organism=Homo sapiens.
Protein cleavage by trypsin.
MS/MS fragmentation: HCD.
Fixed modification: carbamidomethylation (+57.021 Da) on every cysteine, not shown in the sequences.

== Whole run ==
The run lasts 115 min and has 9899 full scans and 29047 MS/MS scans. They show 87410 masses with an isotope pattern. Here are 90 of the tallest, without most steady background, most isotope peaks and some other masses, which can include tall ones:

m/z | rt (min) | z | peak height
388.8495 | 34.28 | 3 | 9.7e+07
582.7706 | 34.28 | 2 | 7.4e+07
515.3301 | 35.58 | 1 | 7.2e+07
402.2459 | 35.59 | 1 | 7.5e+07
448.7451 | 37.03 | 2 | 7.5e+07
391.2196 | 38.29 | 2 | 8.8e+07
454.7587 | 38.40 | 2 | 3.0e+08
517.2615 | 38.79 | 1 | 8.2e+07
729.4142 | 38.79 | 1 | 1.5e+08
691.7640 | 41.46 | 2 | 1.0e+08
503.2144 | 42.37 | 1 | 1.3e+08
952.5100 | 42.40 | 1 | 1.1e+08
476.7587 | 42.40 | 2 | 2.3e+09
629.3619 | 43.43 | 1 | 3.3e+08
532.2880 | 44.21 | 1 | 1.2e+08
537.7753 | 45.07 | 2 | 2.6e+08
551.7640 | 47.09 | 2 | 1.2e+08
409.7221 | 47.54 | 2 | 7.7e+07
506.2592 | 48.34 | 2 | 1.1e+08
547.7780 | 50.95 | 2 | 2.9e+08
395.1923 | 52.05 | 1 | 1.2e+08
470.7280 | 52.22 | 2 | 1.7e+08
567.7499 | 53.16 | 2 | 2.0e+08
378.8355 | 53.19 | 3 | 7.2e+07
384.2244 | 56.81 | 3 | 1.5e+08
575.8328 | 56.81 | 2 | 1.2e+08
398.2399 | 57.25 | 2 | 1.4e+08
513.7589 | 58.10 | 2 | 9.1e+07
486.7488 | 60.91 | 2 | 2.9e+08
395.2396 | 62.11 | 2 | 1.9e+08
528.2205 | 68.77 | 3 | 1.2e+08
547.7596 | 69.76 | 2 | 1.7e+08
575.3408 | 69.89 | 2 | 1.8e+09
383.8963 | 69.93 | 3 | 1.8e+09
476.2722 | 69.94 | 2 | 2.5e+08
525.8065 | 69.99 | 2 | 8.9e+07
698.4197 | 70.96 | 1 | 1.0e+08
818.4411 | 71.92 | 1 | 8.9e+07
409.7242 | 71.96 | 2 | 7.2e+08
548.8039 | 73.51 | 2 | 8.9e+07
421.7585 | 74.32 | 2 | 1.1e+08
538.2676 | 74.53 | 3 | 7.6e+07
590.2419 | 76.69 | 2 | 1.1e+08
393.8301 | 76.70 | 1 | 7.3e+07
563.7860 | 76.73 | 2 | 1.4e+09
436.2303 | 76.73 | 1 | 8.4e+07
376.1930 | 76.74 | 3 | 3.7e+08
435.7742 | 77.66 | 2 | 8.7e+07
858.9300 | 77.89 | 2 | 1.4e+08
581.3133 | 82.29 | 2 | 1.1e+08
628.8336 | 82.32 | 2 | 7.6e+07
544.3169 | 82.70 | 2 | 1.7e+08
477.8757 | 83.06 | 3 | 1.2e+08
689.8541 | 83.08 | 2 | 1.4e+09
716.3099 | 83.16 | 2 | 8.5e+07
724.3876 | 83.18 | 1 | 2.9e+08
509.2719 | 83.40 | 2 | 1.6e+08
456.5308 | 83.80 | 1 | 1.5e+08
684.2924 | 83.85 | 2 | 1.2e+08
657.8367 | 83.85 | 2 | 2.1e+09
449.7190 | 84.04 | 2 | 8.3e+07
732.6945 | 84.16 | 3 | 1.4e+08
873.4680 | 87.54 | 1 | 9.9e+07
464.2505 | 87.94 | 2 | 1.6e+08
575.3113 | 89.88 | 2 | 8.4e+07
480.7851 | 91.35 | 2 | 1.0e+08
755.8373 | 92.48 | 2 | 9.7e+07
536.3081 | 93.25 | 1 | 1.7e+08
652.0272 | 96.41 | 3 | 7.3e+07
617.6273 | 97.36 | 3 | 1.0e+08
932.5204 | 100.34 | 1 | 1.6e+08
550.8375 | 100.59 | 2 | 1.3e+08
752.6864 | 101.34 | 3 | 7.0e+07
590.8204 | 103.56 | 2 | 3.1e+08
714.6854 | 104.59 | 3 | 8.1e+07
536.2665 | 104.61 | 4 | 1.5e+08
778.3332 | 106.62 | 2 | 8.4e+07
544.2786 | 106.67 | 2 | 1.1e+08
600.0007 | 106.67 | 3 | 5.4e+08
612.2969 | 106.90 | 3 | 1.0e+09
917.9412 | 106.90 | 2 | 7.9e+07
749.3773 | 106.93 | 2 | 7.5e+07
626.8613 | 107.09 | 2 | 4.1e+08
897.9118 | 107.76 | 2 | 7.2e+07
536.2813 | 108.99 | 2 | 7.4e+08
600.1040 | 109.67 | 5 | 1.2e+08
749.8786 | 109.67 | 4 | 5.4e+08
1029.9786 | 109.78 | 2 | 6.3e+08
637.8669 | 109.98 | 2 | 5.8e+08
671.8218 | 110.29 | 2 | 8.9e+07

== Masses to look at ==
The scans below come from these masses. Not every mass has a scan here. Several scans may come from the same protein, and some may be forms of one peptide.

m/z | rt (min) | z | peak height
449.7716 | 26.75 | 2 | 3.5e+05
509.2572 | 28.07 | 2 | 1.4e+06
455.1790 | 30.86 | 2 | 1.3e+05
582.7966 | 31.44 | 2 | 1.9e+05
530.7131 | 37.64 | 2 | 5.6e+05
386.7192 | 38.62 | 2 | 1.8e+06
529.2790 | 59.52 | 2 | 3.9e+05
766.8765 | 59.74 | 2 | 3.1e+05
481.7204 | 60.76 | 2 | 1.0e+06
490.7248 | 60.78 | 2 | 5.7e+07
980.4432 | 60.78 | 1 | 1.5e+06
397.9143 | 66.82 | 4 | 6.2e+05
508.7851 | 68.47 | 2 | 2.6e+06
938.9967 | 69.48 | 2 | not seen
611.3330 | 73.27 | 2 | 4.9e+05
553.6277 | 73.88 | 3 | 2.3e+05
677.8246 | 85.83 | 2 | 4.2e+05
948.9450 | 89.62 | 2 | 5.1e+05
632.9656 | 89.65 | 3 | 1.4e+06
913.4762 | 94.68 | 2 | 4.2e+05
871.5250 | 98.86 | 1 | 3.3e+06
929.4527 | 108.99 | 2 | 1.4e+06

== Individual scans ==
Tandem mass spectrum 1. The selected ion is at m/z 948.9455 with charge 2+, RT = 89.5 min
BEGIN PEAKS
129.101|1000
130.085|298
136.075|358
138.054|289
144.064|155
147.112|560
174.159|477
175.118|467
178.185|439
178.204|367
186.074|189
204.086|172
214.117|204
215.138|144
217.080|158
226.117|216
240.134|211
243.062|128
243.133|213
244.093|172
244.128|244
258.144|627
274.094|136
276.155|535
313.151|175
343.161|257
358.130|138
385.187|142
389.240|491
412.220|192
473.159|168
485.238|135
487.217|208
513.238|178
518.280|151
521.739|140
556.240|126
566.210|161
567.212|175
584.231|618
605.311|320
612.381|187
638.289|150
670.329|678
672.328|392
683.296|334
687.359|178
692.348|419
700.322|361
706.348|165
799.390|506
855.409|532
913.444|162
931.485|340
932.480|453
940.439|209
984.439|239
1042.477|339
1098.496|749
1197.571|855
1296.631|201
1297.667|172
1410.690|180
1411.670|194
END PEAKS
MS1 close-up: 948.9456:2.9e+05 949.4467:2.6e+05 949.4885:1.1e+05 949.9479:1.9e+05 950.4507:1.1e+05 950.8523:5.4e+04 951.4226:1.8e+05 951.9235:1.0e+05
Candidates: {"KDNENVVNEYSSELEK": 0.99}
From: Fibrinogen beta chain (FGB, P02675)
Fragment assignments: 129.101 = y1-H2O; 130.085 = y1-NH3; 136.075 = Y immonium; 147.112 = y1; 214.117 = int. NV; 215.138 = int. EL-CO; 217.080 = int. SE; 226.117 = b2-H2O; 243.133 = int. EL; 244.093 = int. NE; 244.128 = b2; 258.144 = y2-H2O; 276.155 = y2; 343.161 = int. ENV; 389.240 = y3; 473.159 = int. DNEN; 487.217 = b4; 513.238 = b9-NH3²⁺; 518.280 = y4; 521.739 = b9²⁺; 584.231 = b5-NH3; 605.311 = y5; 638.289 = b11-NH3²⁺; 672.328 = a6; 683.296 = b6-NH3; 692.348 = y6; 700.322 = b6; 799.390 = b7; 855.409 = y7; 913.444 = b8; 940.439 = precursor-NH3²⁺; 984.439 = y8; 1042.477 = b9; 1098.496 = y9; 1197.571 = y10; 1296.631 = y11; 1410.690 = y12

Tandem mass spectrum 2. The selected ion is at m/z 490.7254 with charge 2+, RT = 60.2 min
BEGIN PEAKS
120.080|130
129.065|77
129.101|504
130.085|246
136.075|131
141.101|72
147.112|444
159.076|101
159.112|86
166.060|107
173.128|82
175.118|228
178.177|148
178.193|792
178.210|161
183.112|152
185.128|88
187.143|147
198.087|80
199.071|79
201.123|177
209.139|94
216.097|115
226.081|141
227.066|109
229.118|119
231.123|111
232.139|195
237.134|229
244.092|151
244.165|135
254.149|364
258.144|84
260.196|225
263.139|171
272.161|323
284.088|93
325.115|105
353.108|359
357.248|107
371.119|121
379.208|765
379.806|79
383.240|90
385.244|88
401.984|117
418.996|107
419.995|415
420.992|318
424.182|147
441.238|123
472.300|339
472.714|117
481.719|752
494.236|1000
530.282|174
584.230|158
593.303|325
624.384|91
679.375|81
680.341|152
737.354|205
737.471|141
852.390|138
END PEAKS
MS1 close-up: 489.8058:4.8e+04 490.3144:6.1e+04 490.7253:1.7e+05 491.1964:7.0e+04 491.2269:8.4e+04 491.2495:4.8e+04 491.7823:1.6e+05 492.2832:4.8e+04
Candidates: {"QDGSVDFGR": 0.99}
From: Fibrinogen beta chain (FGB, P02675)
Fragment assignments: 120.080 = F immonium; 175.118 = y1; 216.097 = a2; 226.081 = b2-H2O; 227.066 = b2-NH3; 232.139 = y2; 244.092 = b2; 284.088 = b3-NH3; 371.119 = b4-NH3; 379.208 = y3; 481.719 = precursor-H2O²⁺; 494.236 = y4; 584.230 = b6-H2O; 593.303 = y5; 680.341 = y6; 737.354 = y7; 852.390 = y8

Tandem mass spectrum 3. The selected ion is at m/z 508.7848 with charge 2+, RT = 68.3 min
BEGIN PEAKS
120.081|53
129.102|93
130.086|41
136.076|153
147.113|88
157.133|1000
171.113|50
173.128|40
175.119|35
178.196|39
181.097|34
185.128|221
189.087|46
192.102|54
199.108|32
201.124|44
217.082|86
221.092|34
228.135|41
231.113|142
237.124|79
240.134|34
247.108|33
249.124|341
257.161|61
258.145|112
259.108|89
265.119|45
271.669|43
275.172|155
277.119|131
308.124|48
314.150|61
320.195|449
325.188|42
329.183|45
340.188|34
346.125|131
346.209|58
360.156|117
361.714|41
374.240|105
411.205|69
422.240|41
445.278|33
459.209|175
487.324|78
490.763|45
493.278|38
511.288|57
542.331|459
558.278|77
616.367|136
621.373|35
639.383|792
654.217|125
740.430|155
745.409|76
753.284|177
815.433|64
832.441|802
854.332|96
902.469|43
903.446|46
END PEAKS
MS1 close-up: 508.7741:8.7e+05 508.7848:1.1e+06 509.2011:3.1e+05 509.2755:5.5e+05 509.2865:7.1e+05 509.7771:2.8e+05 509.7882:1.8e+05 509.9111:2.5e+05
Candidates: {"AISEELVQK": 0.99}
From: Reticulon-4 (RTN4, Q9NQC3)
Fragment assignments: 129.102 = y1-H2O; 130.086 = y1-NH3; 147.113 = y1; 157.133 = a2; 185.128 = b2; 257.161 = y2-H2O; 258.145 = y2-NH3; 275.172 = y2; 346.125 = int. SEE; 374.240 = y3; 459.209 = int. ISEE; 487.324 = y4; 616.367 = y5; 745.409 = y6; 832.441 = y7

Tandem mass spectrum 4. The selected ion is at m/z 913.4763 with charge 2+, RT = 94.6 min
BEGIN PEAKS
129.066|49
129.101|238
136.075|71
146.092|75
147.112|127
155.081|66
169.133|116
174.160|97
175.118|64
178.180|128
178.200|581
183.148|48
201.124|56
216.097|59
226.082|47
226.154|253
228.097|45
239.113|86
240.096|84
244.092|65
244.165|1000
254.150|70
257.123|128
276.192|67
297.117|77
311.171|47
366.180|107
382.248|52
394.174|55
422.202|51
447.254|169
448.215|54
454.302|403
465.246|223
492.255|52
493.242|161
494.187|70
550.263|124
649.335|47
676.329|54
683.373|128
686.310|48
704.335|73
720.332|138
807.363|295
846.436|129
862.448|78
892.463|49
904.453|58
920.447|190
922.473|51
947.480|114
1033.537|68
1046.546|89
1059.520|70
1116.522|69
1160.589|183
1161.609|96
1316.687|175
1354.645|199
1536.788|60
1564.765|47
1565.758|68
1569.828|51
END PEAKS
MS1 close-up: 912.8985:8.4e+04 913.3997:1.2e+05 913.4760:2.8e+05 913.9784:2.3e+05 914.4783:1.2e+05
Candidates: {"QQGPVGVNVTYGGDPIPK": 0.99}
From: Filamin-A (FLNA, P21333)
Fragment assignments: 129.101 = y1-H2O; 136.075 = Y immonium; 147.112 = y1; 155.081 = int. GP; 201.124 = int. VT; 226.154 = y2-H2O; 239.113 = b2-H2O; 240.096 = b2-NH3; 244.165 = y2; 254.150 = int. GPV; 257.123 = b2; 297.117 = b3-NH3; 311.171 = int. GPVG; 394.174 = b4-NH3; 454.302 = y4; 465.246 = y9-H2O²⁺; 492.255 = b5-H2O; 493.242 = b5-NH3; 550.263 = b6-NH3; 649.335 = b7-NH3; 683.373 = y7; 846.436 = y8; 862.448 = b9-NH3; 904.453 = precursor-H2O²⁺; 947.480 = y9; 1046.546 = y10; 1160.589 = y11; 1316.687 = y13; 1354.645 = b14-H2O; 1564.765 = b16-H2O; 1565.758 = b16-NH3; 1569.828 = y16

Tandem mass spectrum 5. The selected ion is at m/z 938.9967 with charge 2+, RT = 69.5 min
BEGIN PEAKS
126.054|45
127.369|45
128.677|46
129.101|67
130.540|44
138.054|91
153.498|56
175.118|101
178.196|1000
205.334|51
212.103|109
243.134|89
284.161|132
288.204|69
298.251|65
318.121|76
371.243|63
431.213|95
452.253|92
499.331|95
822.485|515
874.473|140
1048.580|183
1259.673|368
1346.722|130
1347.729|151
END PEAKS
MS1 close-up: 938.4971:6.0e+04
Candidates: {"TSLEVSPNPEPPEKPVR with an M+1 precursor": 0.99}
From: Bridging integrator 2 (BIN2, Q9UBW5)
Fragment assignments: 175.118 = y1; 212.103 = int. PN; 243.134 = int. LE; 284.161 = b3-H2O; 371.243 = y3; 431.213 = b4; 452.253 = int. PPEK; 499.331 = y4; 822.485 = y7; 1048.580 = y9; 1259.673 = y11; 1346.722 = y12; 1347.729 = y12 isotope

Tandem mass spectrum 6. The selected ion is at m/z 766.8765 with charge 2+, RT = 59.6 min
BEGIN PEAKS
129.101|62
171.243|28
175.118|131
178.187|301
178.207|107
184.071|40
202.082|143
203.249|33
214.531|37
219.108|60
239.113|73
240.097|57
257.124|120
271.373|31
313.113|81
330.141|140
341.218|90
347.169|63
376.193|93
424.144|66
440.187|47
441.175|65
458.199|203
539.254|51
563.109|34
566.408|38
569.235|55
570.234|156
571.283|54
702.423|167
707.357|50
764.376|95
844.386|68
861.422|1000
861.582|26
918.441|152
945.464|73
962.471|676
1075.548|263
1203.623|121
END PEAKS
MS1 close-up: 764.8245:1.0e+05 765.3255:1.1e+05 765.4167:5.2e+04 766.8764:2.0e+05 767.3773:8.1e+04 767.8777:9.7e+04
Candidates: {"SNQQITPGPAYSNR": 0.99}
From: Cell adhesion molecule CEACAM8 (CEACAM8, P31997)
Fragment assignments: 175.118 = y1; 184.071 = b2-H2O; 202.082 = b2; 257.124 = int. QQ; 313.113 = b3-NH3; 330.141 = b3; 376.193 = y3; 440.187 = b4-H2O; 441.175 = b4-NH3; 458.199 = b4; 539.254 = y4; 571.283 = b5; 707.357 = y6; 764.376 = y7; 844.386 = y8-NH3; 861.422 = y8; 962.471 = y9; 1075.548 = y10; 1203.623 = y11

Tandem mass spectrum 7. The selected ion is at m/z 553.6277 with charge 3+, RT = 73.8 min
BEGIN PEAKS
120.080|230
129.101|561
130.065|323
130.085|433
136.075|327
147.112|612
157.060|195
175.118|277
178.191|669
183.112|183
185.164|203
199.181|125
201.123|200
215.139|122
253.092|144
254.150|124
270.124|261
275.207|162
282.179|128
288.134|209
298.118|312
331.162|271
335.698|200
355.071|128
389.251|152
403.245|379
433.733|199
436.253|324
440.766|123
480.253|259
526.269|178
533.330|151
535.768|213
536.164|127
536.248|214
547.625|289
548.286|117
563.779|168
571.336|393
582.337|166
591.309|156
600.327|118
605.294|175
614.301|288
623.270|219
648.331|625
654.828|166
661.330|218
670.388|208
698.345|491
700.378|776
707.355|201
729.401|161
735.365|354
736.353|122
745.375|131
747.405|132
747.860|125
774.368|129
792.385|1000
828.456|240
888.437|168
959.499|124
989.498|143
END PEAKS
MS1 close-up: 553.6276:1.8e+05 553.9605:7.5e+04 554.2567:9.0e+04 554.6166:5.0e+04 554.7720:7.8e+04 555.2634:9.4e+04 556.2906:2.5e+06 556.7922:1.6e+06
Candidates: {"RFVPAEMGTHTVSVK": 0.99}
From: Filamin-A (FLNA, P21333)
Fragment assignments: 120.080 = F immonium; 129.101 = y1-H2O; 130.085 = y1-NH3; 147.112 = y1; 335.698 = y6²⁺; 403.245 = b3; 480.253 = y9²⁺; 533.330 = y5; 535.768 = y10-H2O²⁺; 547.625 = precursor-H2O³⁺; 563.779 = b10²⁺; 571.336 = b5; 605.294 = b11-H2O²⁺; 614.301 = b11²⁺; 654.828 = b12-H2O²⁺; 670.388 = y6; 698.345 = b13-H2O²⁺; 700.378 = b6; 707.355 = b13²⁺; 828.456 = y8; 888.437 = b8; 959.499 = y9

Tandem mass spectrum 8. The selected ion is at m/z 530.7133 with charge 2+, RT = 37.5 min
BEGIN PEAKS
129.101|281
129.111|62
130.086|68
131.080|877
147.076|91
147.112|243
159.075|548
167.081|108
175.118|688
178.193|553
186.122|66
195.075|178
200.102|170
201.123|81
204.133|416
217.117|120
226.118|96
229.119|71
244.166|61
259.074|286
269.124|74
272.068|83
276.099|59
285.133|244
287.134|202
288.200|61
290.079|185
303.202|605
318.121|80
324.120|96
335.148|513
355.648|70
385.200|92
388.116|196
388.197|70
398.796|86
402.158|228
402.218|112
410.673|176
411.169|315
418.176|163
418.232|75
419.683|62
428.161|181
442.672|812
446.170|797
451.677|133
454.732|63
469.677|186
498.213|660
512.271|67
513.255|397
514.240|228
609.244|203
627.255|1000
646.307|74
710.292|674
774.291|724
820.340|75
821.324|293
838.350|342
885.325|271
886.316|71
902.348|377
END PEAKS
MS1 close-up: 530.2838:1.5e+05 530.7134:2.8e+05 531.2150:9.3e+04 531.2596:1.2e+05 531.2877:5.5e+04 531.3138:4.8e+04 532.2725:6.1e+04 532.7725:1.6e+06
Candidates: {"SAQM(+15.99)EYCR": 0.99}
From: Fibrinogen beta chain (FGB, P02675)
Fragment assignments: 131.080 = a2; 159.075 = b2; 175.118 = y1; 200.102 = int. AQ; 269.124 = b3-H2O; 276.099 = int. QM(+15.99); 287.134 = b3; 318.121 = y2-NH3; 335.148 = y2; 442.672 = y6-H2O²⁺; 451.677 = y6²⁺; 498.213 = y3; 609.244 = y4-H2O; 627.255 = y4; 710.292 = y5-CH4SO; 774.291 = y5; 838.350 = y6-CH4SO; 885.325 = y6-NH3; 886.316 = b7; 902.348 = y6

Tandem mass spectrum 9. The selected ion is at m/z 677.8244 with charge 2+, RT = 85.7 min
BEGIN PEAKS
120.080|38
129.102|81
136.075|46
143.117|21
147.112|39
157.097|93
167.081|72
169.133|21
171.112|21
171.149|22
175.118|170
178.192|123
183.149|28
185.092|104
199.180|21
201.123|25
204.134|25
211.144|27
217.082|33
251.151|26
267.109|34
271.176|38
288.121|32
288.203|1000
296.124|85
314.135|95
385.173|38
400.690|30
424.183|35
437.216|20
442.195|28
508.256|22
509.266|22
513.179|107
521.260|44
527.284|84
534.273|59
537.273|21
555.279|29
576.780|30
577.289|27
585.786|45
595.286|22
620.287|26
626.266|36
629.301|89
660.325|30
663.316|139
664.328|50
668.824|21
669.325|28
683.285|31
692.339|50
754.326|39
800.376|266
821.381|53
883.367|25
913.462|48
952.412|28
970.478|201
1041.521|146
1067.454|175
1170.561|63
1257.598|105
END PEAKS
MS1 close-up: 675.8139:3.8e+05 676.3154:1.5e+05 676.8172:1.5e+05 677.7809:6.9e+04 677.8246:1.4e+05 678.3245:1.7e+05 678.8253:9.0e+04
Candidates: {"PSEAGLHEMDIR": 0.99}
From: Filamin-A (FLNA, P21333)
Fragment assignments: 143.117 = int. GL-CO; 157.097 = a2; 167.081 = b2-H2O; 171.112 = int. GL; 175.118 = y1; 185.092 = b2; 217.082 = int. SE; 251.151 = int. LH; 267.109 = int. HE; 271.176 = y2-NH3; 288.121 = int. SEA; 288.203 = y2; 296.124 = b3-H2O; 314.135 = b3; 385.173 = b4; 400.690 = y6²⁺; 424.183 = b5-H2O; 437.216 = int. GLHE; 442.195 = b5; 513.179 = int. HEMD; 521.260 = y9²⁺; 527.284 = a6; 534.273 = y4; 537.273 = b6-H2O; 555.279 = b6; 576.780 = y10-H2O²⁺; 585.786 = y10²⁺; 620.287 = y11-H2O²⁺; 629.301 = y11²⁺; 663.316 = y5; 668.824 = precursor-H2O²⁺; 669.325 = precursor-H2O²⁺ isotope; 692.339 = b7; 800.376 = y6; 821.381 = b8; 913.462 = y7; 952.412 = b9; 970.478 = y8; 1041.521 = y9; 1067.454 = b10; 1170.561 = y10; 1257.598 = y11

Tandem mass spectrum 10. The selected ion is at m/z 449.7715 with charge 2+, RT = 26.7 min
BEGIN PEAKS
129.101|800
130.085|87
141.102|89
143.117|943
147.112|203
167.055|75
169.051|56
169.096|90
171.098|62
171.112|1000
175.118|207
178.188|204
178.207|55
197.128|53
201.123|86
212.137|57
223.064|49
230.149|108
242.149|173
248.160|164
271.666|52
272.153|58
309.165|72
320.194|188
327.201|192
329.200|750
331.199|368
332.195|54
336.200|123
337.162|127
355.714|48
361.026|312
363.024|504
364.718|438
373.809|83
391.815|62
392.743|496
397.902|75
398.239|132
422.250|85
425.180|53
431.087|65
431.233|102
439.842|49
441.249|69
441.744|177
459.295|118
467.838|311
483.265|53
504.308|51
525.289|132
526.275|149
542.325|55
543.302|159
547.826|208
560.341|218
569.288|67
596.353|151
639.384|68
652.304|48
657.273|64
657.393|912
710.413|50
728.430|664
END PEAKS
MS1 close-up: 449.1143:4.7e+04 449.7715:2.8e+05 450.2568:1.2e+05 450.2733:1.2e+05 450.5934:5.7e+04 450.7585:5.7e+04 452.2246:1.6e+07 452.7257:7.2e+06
Candidates: {"AVAPTKPSK": 0.99}
From: Filamin-A (FLNA, P21333)
Fragment assignments: 129.101 = y1-H2O; 130.085 = y1-NH3; 141.102 = int. AP-CO; 143.117 = a2; 147.112 = y1; 169.096 = int. AP; 171.112 = b2; 230.149 = y4²⁺; 242.149 = b3; 271.666 = y5-H2O²⁺; 320.194 = y6-H2O²⁺; 327.201 = int. PTK; 329.200 = y6²⁺; 331.199 = y3; 355.714 = y7-H2O²⁺; 364.718 = y7²⁺; 398.239 = int. APTK; 459.295 = y4; 542.325 = y5-H2O; 560.341 = y5; 639.384 = y6-H2O; 657.393 = y6; 710.413 = y7-H2O; 728.430 = y7

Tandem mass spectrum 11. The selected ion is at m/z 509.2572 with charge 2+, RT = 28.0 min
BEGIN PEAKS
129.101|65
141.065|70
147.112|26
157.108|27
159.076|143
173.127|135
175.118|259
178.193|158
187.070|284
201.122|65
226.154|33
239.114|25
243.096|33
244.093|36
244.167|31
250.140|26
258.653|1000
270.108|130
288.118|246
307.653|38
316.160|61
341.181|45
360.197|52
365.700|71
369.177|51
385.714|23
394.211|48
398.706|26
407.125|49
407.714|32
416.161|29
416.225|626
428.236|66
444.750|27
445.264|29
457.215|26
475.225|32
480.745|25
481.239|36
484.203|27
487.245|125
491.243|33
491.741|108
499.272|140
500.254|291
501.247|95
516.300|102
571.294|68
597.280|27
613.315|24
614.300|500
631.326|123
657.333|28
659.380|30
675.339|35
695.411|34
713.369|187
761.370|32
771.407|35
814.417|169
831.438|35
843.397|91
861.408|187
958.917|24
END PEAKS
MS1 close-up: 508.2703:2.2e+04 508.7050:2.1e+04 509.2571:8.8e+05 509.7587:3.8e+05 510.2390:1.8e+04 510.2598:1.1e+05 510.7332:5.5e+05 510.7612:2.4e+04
Candidates: {"GETVDANRR": 0.99}
From: Cell adhesion molecule CEACAM8 (CEACAM8, P31997)
Fragment assignments: 157.108 = y1-H2O; 159.076 = a2; 173.127 = int. TV-CO; 175.118 = y1; 187.070 = b2; 201.122 = int. TV; 250.140 = y4-NH3²⁺; 258.653 = y4²⁺; 270.108 = b3-H2O; 288.118 = b3; 307.653 = y5-NH3²⁺; 365.700 = y6²⁺; 369.177 = b4-H2O; 407.714 = y7-NH3²⁺; 416.225 = y7²⁺; 428.236 = y3-NH3; 445.264 = y3; 457.215 = int. DANR; 480.745 = y8²⁺; 484.203 = b5-H2O; 499.272 = y4-NH3; 500.254 = precursor-H2O²⁺; 516.300 = y4; 613.315 = y5-H2O; 614.300 = y5-NH3; 631.326 = y5; 713.369 = y6-NH3; 814.417 = y7-NH3; 831.438 = y7; 843.397 = b8

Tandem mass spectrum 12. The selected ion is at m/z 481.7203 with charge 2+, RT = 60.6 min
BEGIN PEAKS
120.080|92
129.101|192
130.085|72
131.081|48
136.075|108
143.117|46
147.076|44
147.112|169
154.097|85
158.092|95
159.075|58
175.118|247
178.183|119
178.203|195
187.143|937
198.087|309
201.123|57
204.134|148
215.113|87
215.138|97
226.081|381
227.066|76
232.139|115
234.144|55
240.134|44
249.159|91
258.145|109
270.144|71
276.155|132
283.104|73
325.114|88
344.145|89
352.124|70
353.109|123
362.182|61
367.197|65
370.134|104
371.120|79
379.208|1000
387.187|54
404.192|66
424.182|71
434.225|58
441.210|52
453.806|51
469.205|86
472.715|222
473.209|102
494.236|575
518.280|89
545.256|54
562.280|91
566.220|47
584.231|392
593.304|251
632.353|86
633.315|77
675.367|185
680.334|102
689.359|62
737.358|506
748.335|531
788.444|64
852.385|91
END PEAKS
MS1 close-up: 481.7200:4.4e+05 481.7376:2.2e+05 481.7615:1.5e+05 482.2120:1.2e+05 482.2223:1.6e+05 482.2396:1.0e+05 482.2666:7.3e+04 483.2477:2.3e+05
Compared with scan 2, the neutral mass is about 18.01 Da lighter. The peaks in common include scan 2's y1, y2, y3, y4, y5, y6 and y7. Shifted by that mass: scan 2's b2 to 226.081.
Candidates: {"QD(-18.01)GSVDFGR": 0.75}
From: Fibrinogen beta chain (FGB, P02675), if the peptide is right
Fragment assignments: 120.080 = F immonium; 158.092 = y1-NH3; 175.118 = y1; 198.087 = a2; 215.113 = y2-NH3; 226.081 = b2; 232.139 = y2; 283.104 = b3; 352.124 = b4-H2O; 353.109 = b4-NH3; 362.182 = y3-NH3; 370.134 = b4; 379.208 = y3; 441.210 = a5; 469.205 = b5; 472.715 = precursor-H2O²⁺; 473.209 = precursor-NH3²⁺; 494.236 = y4; 566.220 = b6-H2O; 584.231 = b6; 593.304 = y5; 680.334 = y6; 737.358 = y7

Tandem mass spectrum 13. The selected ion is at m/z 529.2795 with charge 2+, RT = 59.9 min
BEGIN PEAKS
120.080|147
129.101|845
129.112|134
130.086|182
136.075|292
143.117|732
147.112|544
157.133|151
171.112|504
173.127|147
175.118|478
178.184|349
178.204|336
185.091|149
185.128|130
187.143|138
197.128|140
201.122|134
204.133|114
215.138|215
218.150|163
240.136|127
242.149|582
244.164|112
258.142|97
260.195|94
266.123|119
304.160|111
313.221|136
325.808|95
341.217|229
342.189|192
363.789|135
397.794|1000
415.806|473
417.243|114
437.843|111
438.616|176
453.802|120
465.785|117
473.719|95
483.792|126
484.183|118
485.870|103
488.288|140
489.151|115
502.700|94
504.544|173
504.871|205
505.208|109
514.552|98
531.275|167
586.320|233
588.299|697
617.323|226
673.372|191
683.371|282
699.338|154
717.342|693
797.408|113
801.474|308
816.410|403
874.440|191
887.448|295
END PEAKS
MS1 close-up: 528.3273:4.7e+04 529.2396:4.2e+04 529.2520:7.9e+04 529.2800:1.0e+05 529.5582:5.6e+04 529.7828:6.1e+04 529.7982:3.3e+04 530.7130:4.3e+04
Candidates: {"GLAVEGPSEAK": 0.99}
From: Filamin-A (FLNA, P21333)
Fragment assignments: 129.101 = y1-H2O; 130.086 = y1-NH3; 143.117 = a2; 147.112 = y1; 171.112 = b2; 201.122 = y2-NH3; 218.150 = y2; 242.149 = b3; 313.221 = a4; 341.217 = b4; 531.275 = y5; 588.299 = y6; 699.338 = y7-H2O; 717.342 = y7; 816.410 = y8; 887.448 = y9

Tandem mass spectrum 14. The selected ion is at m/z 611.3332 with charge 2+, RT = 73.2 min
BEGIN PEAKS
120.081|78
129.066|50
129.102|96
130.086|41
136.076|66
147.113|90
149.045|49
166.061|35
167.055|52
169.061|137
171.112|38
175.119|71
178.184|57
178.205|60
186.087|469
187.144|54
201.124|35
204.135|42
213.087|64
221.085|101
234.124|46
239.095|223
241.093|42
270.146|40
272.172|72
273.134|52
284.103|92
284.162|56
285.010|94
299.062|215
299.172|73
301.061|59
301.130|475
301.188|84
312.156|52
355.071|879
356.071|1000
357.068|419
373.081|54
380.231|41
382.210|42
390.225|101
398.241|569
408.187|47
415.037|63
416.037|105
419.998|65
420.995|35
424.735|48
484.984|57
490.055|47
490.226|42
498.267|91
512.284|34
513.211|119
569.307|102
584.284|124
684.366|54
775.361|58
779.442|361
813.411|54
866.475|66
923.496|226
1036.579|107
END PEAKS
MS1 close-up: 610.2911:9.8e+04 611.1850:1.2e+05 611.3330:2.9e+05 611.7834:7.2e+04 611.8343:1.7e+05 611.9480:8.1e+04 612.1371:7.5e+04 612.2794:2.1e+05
Candidates: {"GQLGSPLGNPPGK": 0.99}
From: Complement C1r subcomponent (C1R, P00736)
Fragment assignments: 129.102 = y1-H2O; 130.086 = y1-NH3; 147.113 = y1; 169.061 = b2-NH3; 186.087 = b2; 204.135 = y2; 284.162 = y3-NH3; 299.172 = b3; 301.188 = y3; 380.231 = y4-H2O; 382.210 = int. PLGN; 390.225 = y8²⁺; 398.241 = y4; 424.735 = y9-H2O²⁺; 512.284 = y5; 569.307 = y6; 779.442 = y8; 866.475 = y9; 923.496 = y10; 1036.579 = y11

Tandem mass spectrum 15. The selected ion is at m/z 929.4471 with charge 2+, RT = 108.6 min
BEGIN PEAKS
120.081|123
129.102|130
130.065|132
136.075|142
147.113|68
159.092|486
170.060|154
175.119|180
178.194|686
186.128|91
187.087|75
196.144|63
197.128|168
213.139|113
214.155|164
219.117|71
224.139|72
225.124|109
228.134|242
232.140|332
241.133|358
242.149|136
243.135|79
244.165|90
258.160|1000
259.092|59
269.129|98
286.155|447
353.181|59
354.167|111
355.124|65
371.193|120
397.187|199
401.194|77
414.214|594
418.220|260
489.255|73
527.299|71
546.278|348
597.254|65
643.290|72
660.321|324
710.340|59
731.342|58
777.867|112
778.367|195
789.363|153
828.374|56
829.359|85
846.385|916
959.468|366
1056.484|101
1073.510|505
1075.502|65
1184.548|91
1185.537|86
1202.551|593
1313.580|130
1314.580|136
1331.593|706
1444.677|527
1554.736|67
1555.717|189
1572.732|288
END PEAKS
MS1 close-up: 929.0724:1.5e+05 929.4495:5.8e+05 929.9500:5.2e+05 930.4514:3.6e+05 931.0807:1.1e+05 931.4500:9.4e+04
Candidates: unassigned

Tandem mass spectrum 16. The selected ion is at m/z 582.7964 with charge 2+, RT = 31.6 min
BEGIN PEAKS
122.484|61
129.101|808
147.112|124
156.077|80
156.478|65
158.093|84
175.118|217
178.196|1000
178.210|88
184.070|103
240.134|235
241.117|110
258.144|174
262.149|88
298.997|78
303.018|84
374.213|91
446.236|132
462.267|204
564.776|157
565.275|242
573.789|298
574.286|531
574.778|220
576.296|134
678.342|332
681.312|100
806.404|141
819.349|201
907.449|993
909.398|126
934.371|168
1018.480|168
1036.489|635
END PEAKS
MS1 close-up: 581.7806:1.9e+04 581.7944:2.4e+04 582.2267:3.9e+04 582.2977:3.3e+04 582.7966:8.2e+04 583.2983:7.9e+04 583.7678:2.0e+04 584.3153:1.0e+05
Candidates: {"KETQTDSISR": 0.99}
From: Protein phosphatase 1 regulatory subunit 12A (PPP1R12A, O14974)
Fragment assignments: 158.093 = y1-NH3; 175.118 = y1; 240.134 = b2-H2O; 241.117 = b2-NH3; 258.144 = b2; 262.149 = y2; 462.267 = y4; 573.789 = precursor-H2O²⁺; 574.286 = precursor-NH3²⁺; 678.342 = y6; 806.404 = y7; 907.449 = y8; 1018.480 = y9-H2O; 1036.489 = y9

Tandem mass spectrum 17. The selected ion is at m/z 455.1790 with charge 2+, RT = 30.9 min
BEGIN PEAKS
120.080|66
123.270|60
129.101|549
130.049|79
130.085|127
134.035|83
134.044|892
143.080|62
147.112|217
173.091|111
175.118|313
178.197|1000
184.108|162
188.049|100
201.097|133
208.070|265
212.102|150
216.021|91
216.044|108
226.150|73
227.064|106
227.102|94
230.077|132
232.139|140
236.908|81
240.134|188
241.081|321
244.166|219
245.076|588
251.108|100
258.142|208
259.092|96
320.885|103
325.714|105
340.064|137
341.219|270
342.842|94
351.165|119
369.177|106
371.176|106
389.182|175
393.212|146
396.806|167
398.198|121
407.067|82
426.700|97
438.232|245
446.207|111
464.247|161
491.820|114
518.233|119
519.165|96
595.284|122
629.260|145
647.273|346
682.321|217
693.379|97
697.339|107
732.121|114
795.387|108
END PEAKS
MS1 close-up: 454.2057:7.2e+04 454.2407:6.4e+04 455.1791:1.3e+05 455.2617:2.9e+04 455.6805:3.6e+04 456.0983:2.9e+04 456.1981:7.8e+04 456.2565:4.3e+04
Candidates: {"KEMEEED": 0.95}
From: Complement C1r subcomponent (C1R, P00736) (or a close relative)
Fragment assignments: 134.044 = y1; 240.134 = b2-H2O; 245.076 = y2-H2O; 251.108 = b4-NH3²⁺; 258.142 = b2; 371.176 = b3-H2O; 389.182 = b3; 518.233 = b4; 629.260 = b5-H2O; 647.273 = b5

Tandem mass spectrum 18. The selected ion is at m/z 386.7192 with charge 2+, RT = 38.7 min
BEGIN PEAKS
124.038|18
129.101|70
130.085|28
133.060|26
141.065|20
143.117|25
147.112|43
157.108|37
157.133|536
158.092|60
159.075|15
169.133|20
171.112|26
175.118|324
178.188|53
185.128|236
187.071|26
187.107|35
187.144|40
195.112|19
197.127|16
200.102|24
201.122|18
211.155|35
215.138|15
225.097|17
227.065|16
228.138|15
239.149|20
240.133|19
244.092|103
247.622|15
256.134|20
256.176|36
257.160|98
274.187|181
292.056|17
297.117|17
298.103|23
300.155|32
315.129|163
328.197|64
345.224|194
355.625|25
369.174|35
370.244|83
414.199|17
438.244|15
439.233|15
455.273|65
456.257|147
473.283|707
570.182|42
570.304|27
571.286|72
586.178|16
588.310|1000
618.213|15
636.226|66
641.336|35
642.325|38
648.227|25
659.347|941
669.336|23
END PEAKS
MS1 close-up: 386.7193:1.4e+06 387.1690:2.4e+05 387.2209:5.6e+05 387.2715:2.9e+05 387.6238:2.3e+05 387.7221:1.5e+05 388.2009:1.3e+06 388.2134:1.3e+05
Candidates: {"LADQAVR": 0.99}
From: Bridging integrator 2 (BIN2, Q9UBW5)
Fragment assignments: 143.117 = int. AV-CO; 157.108 = y1-H2O; 157.133 = a2; 158.092 = y1-NH3; 159.075 = int. AD-CO; 171.112 = int. AV; 175.118 = y1; 185.128 = b2; 187.071 = int. AD; 200.102 = int. QA; 244.092 = int. DQ; 256.176 = y2-H2O; 257.160 = y2-NH3; 274.187 = y2; 300.155 = b3; 315.129 = int. ADQ; 328.197 = y3-NH3; 345.224 = y3; 414.199 = int. DQAV; 455.273 = y4-H2O; 456.257 = y4-NH3; 473.283 = y4; 570.304 = y5-H2O; 571.286 = y5-NH3; 588.310 = y5; 641.336 = y6-H2O; 642.325 = y6-NH3; 659.347 = y6

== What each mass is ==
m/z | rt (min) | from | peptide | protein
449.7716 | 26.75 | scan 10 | AVAPTKPSK | FLNA
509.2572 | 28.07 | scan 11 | GETVDANRR | CEACAM8
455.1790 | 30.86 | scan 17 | KEMEEED | C1R (or a close relative)
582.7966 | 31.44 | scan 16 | KETQTDSISR | PPP1R12A
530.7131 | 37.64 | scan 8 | SAQM(+15.99)EYCR | FGB
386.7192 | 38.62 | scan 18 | LADQAVR | BIN2
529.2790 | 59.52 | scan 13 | GLAVEGPSEAK | FLNA
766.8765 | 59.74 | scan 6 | SNQQITPGPAYSNR | CEACAM8
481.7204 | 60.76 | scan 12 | QD(-18.01)GSVDFGR (uncertain) | FGB, if the peptide is right
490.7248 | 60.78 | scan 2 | QDGSVDFGR | FGB
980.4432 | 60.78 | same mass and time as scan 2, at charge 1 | QDGSVDFGR | FGB
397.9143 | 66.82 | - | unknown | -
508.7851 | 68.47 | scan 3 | AISEELVQK | RTN4
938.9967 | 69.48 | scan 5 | TSLEVSPNPEPPEKPVR with an M+1 precursor | BIN2
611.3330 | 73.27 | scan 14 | GQLGSPLGNPPGK | C1R
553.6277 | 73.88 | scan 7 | RFVPAEMGTHTVSVK | FLNA
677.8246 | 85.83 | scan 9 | PSEAGLHEMDIR | FLNA
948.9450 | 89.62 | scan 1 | KDNENVVNEYSSELEK | FGB
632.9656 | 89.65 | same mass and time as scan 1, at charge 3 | KDNENVVNEYSSELEK | FGB
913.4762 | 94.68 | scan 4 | QQGPVGVNVTYGGDPIPK | FLNA
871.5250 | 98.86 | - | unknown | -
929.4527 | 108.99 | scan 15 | unknown | -

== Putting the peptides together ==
- Scans 1, 2 and 8: 3 peptides of Fibrinogen beta chain (FGB, P02675). These scans cover residues 163-178, 217-224 and 286-294 of its 491 residues. Scan 12 may belong here too.
- Scans 4, 7, 9, 10 and 13: 5 peptides of Filamin-A (FLNA, P21333). These scans cover residues 941-958, 1061-1069, 1389-1399, 1834-1845 and 2201-2215 of its 2647 residues.
- Scans 5 and 18: 2 peptides of Bridging integrator 2 (BIN2, Q9UBW5). These scans cover residues 117-123 and 461-477 of its 565 residues.
- Scans 6 and 11: 2 peptides of Cell adhesion molecule CEACAM8 (CEACAM8, P31997). These scans cover residues 70-78 and 85-98 of its 349 residues.
- Scans 14 and 17: 2 peptides of Complement C1r subcomponent (C1R, P00736). These scans cover residues 90-102 and 699-705 of its 705 residues. 1 of the peptides could also come from a close relative.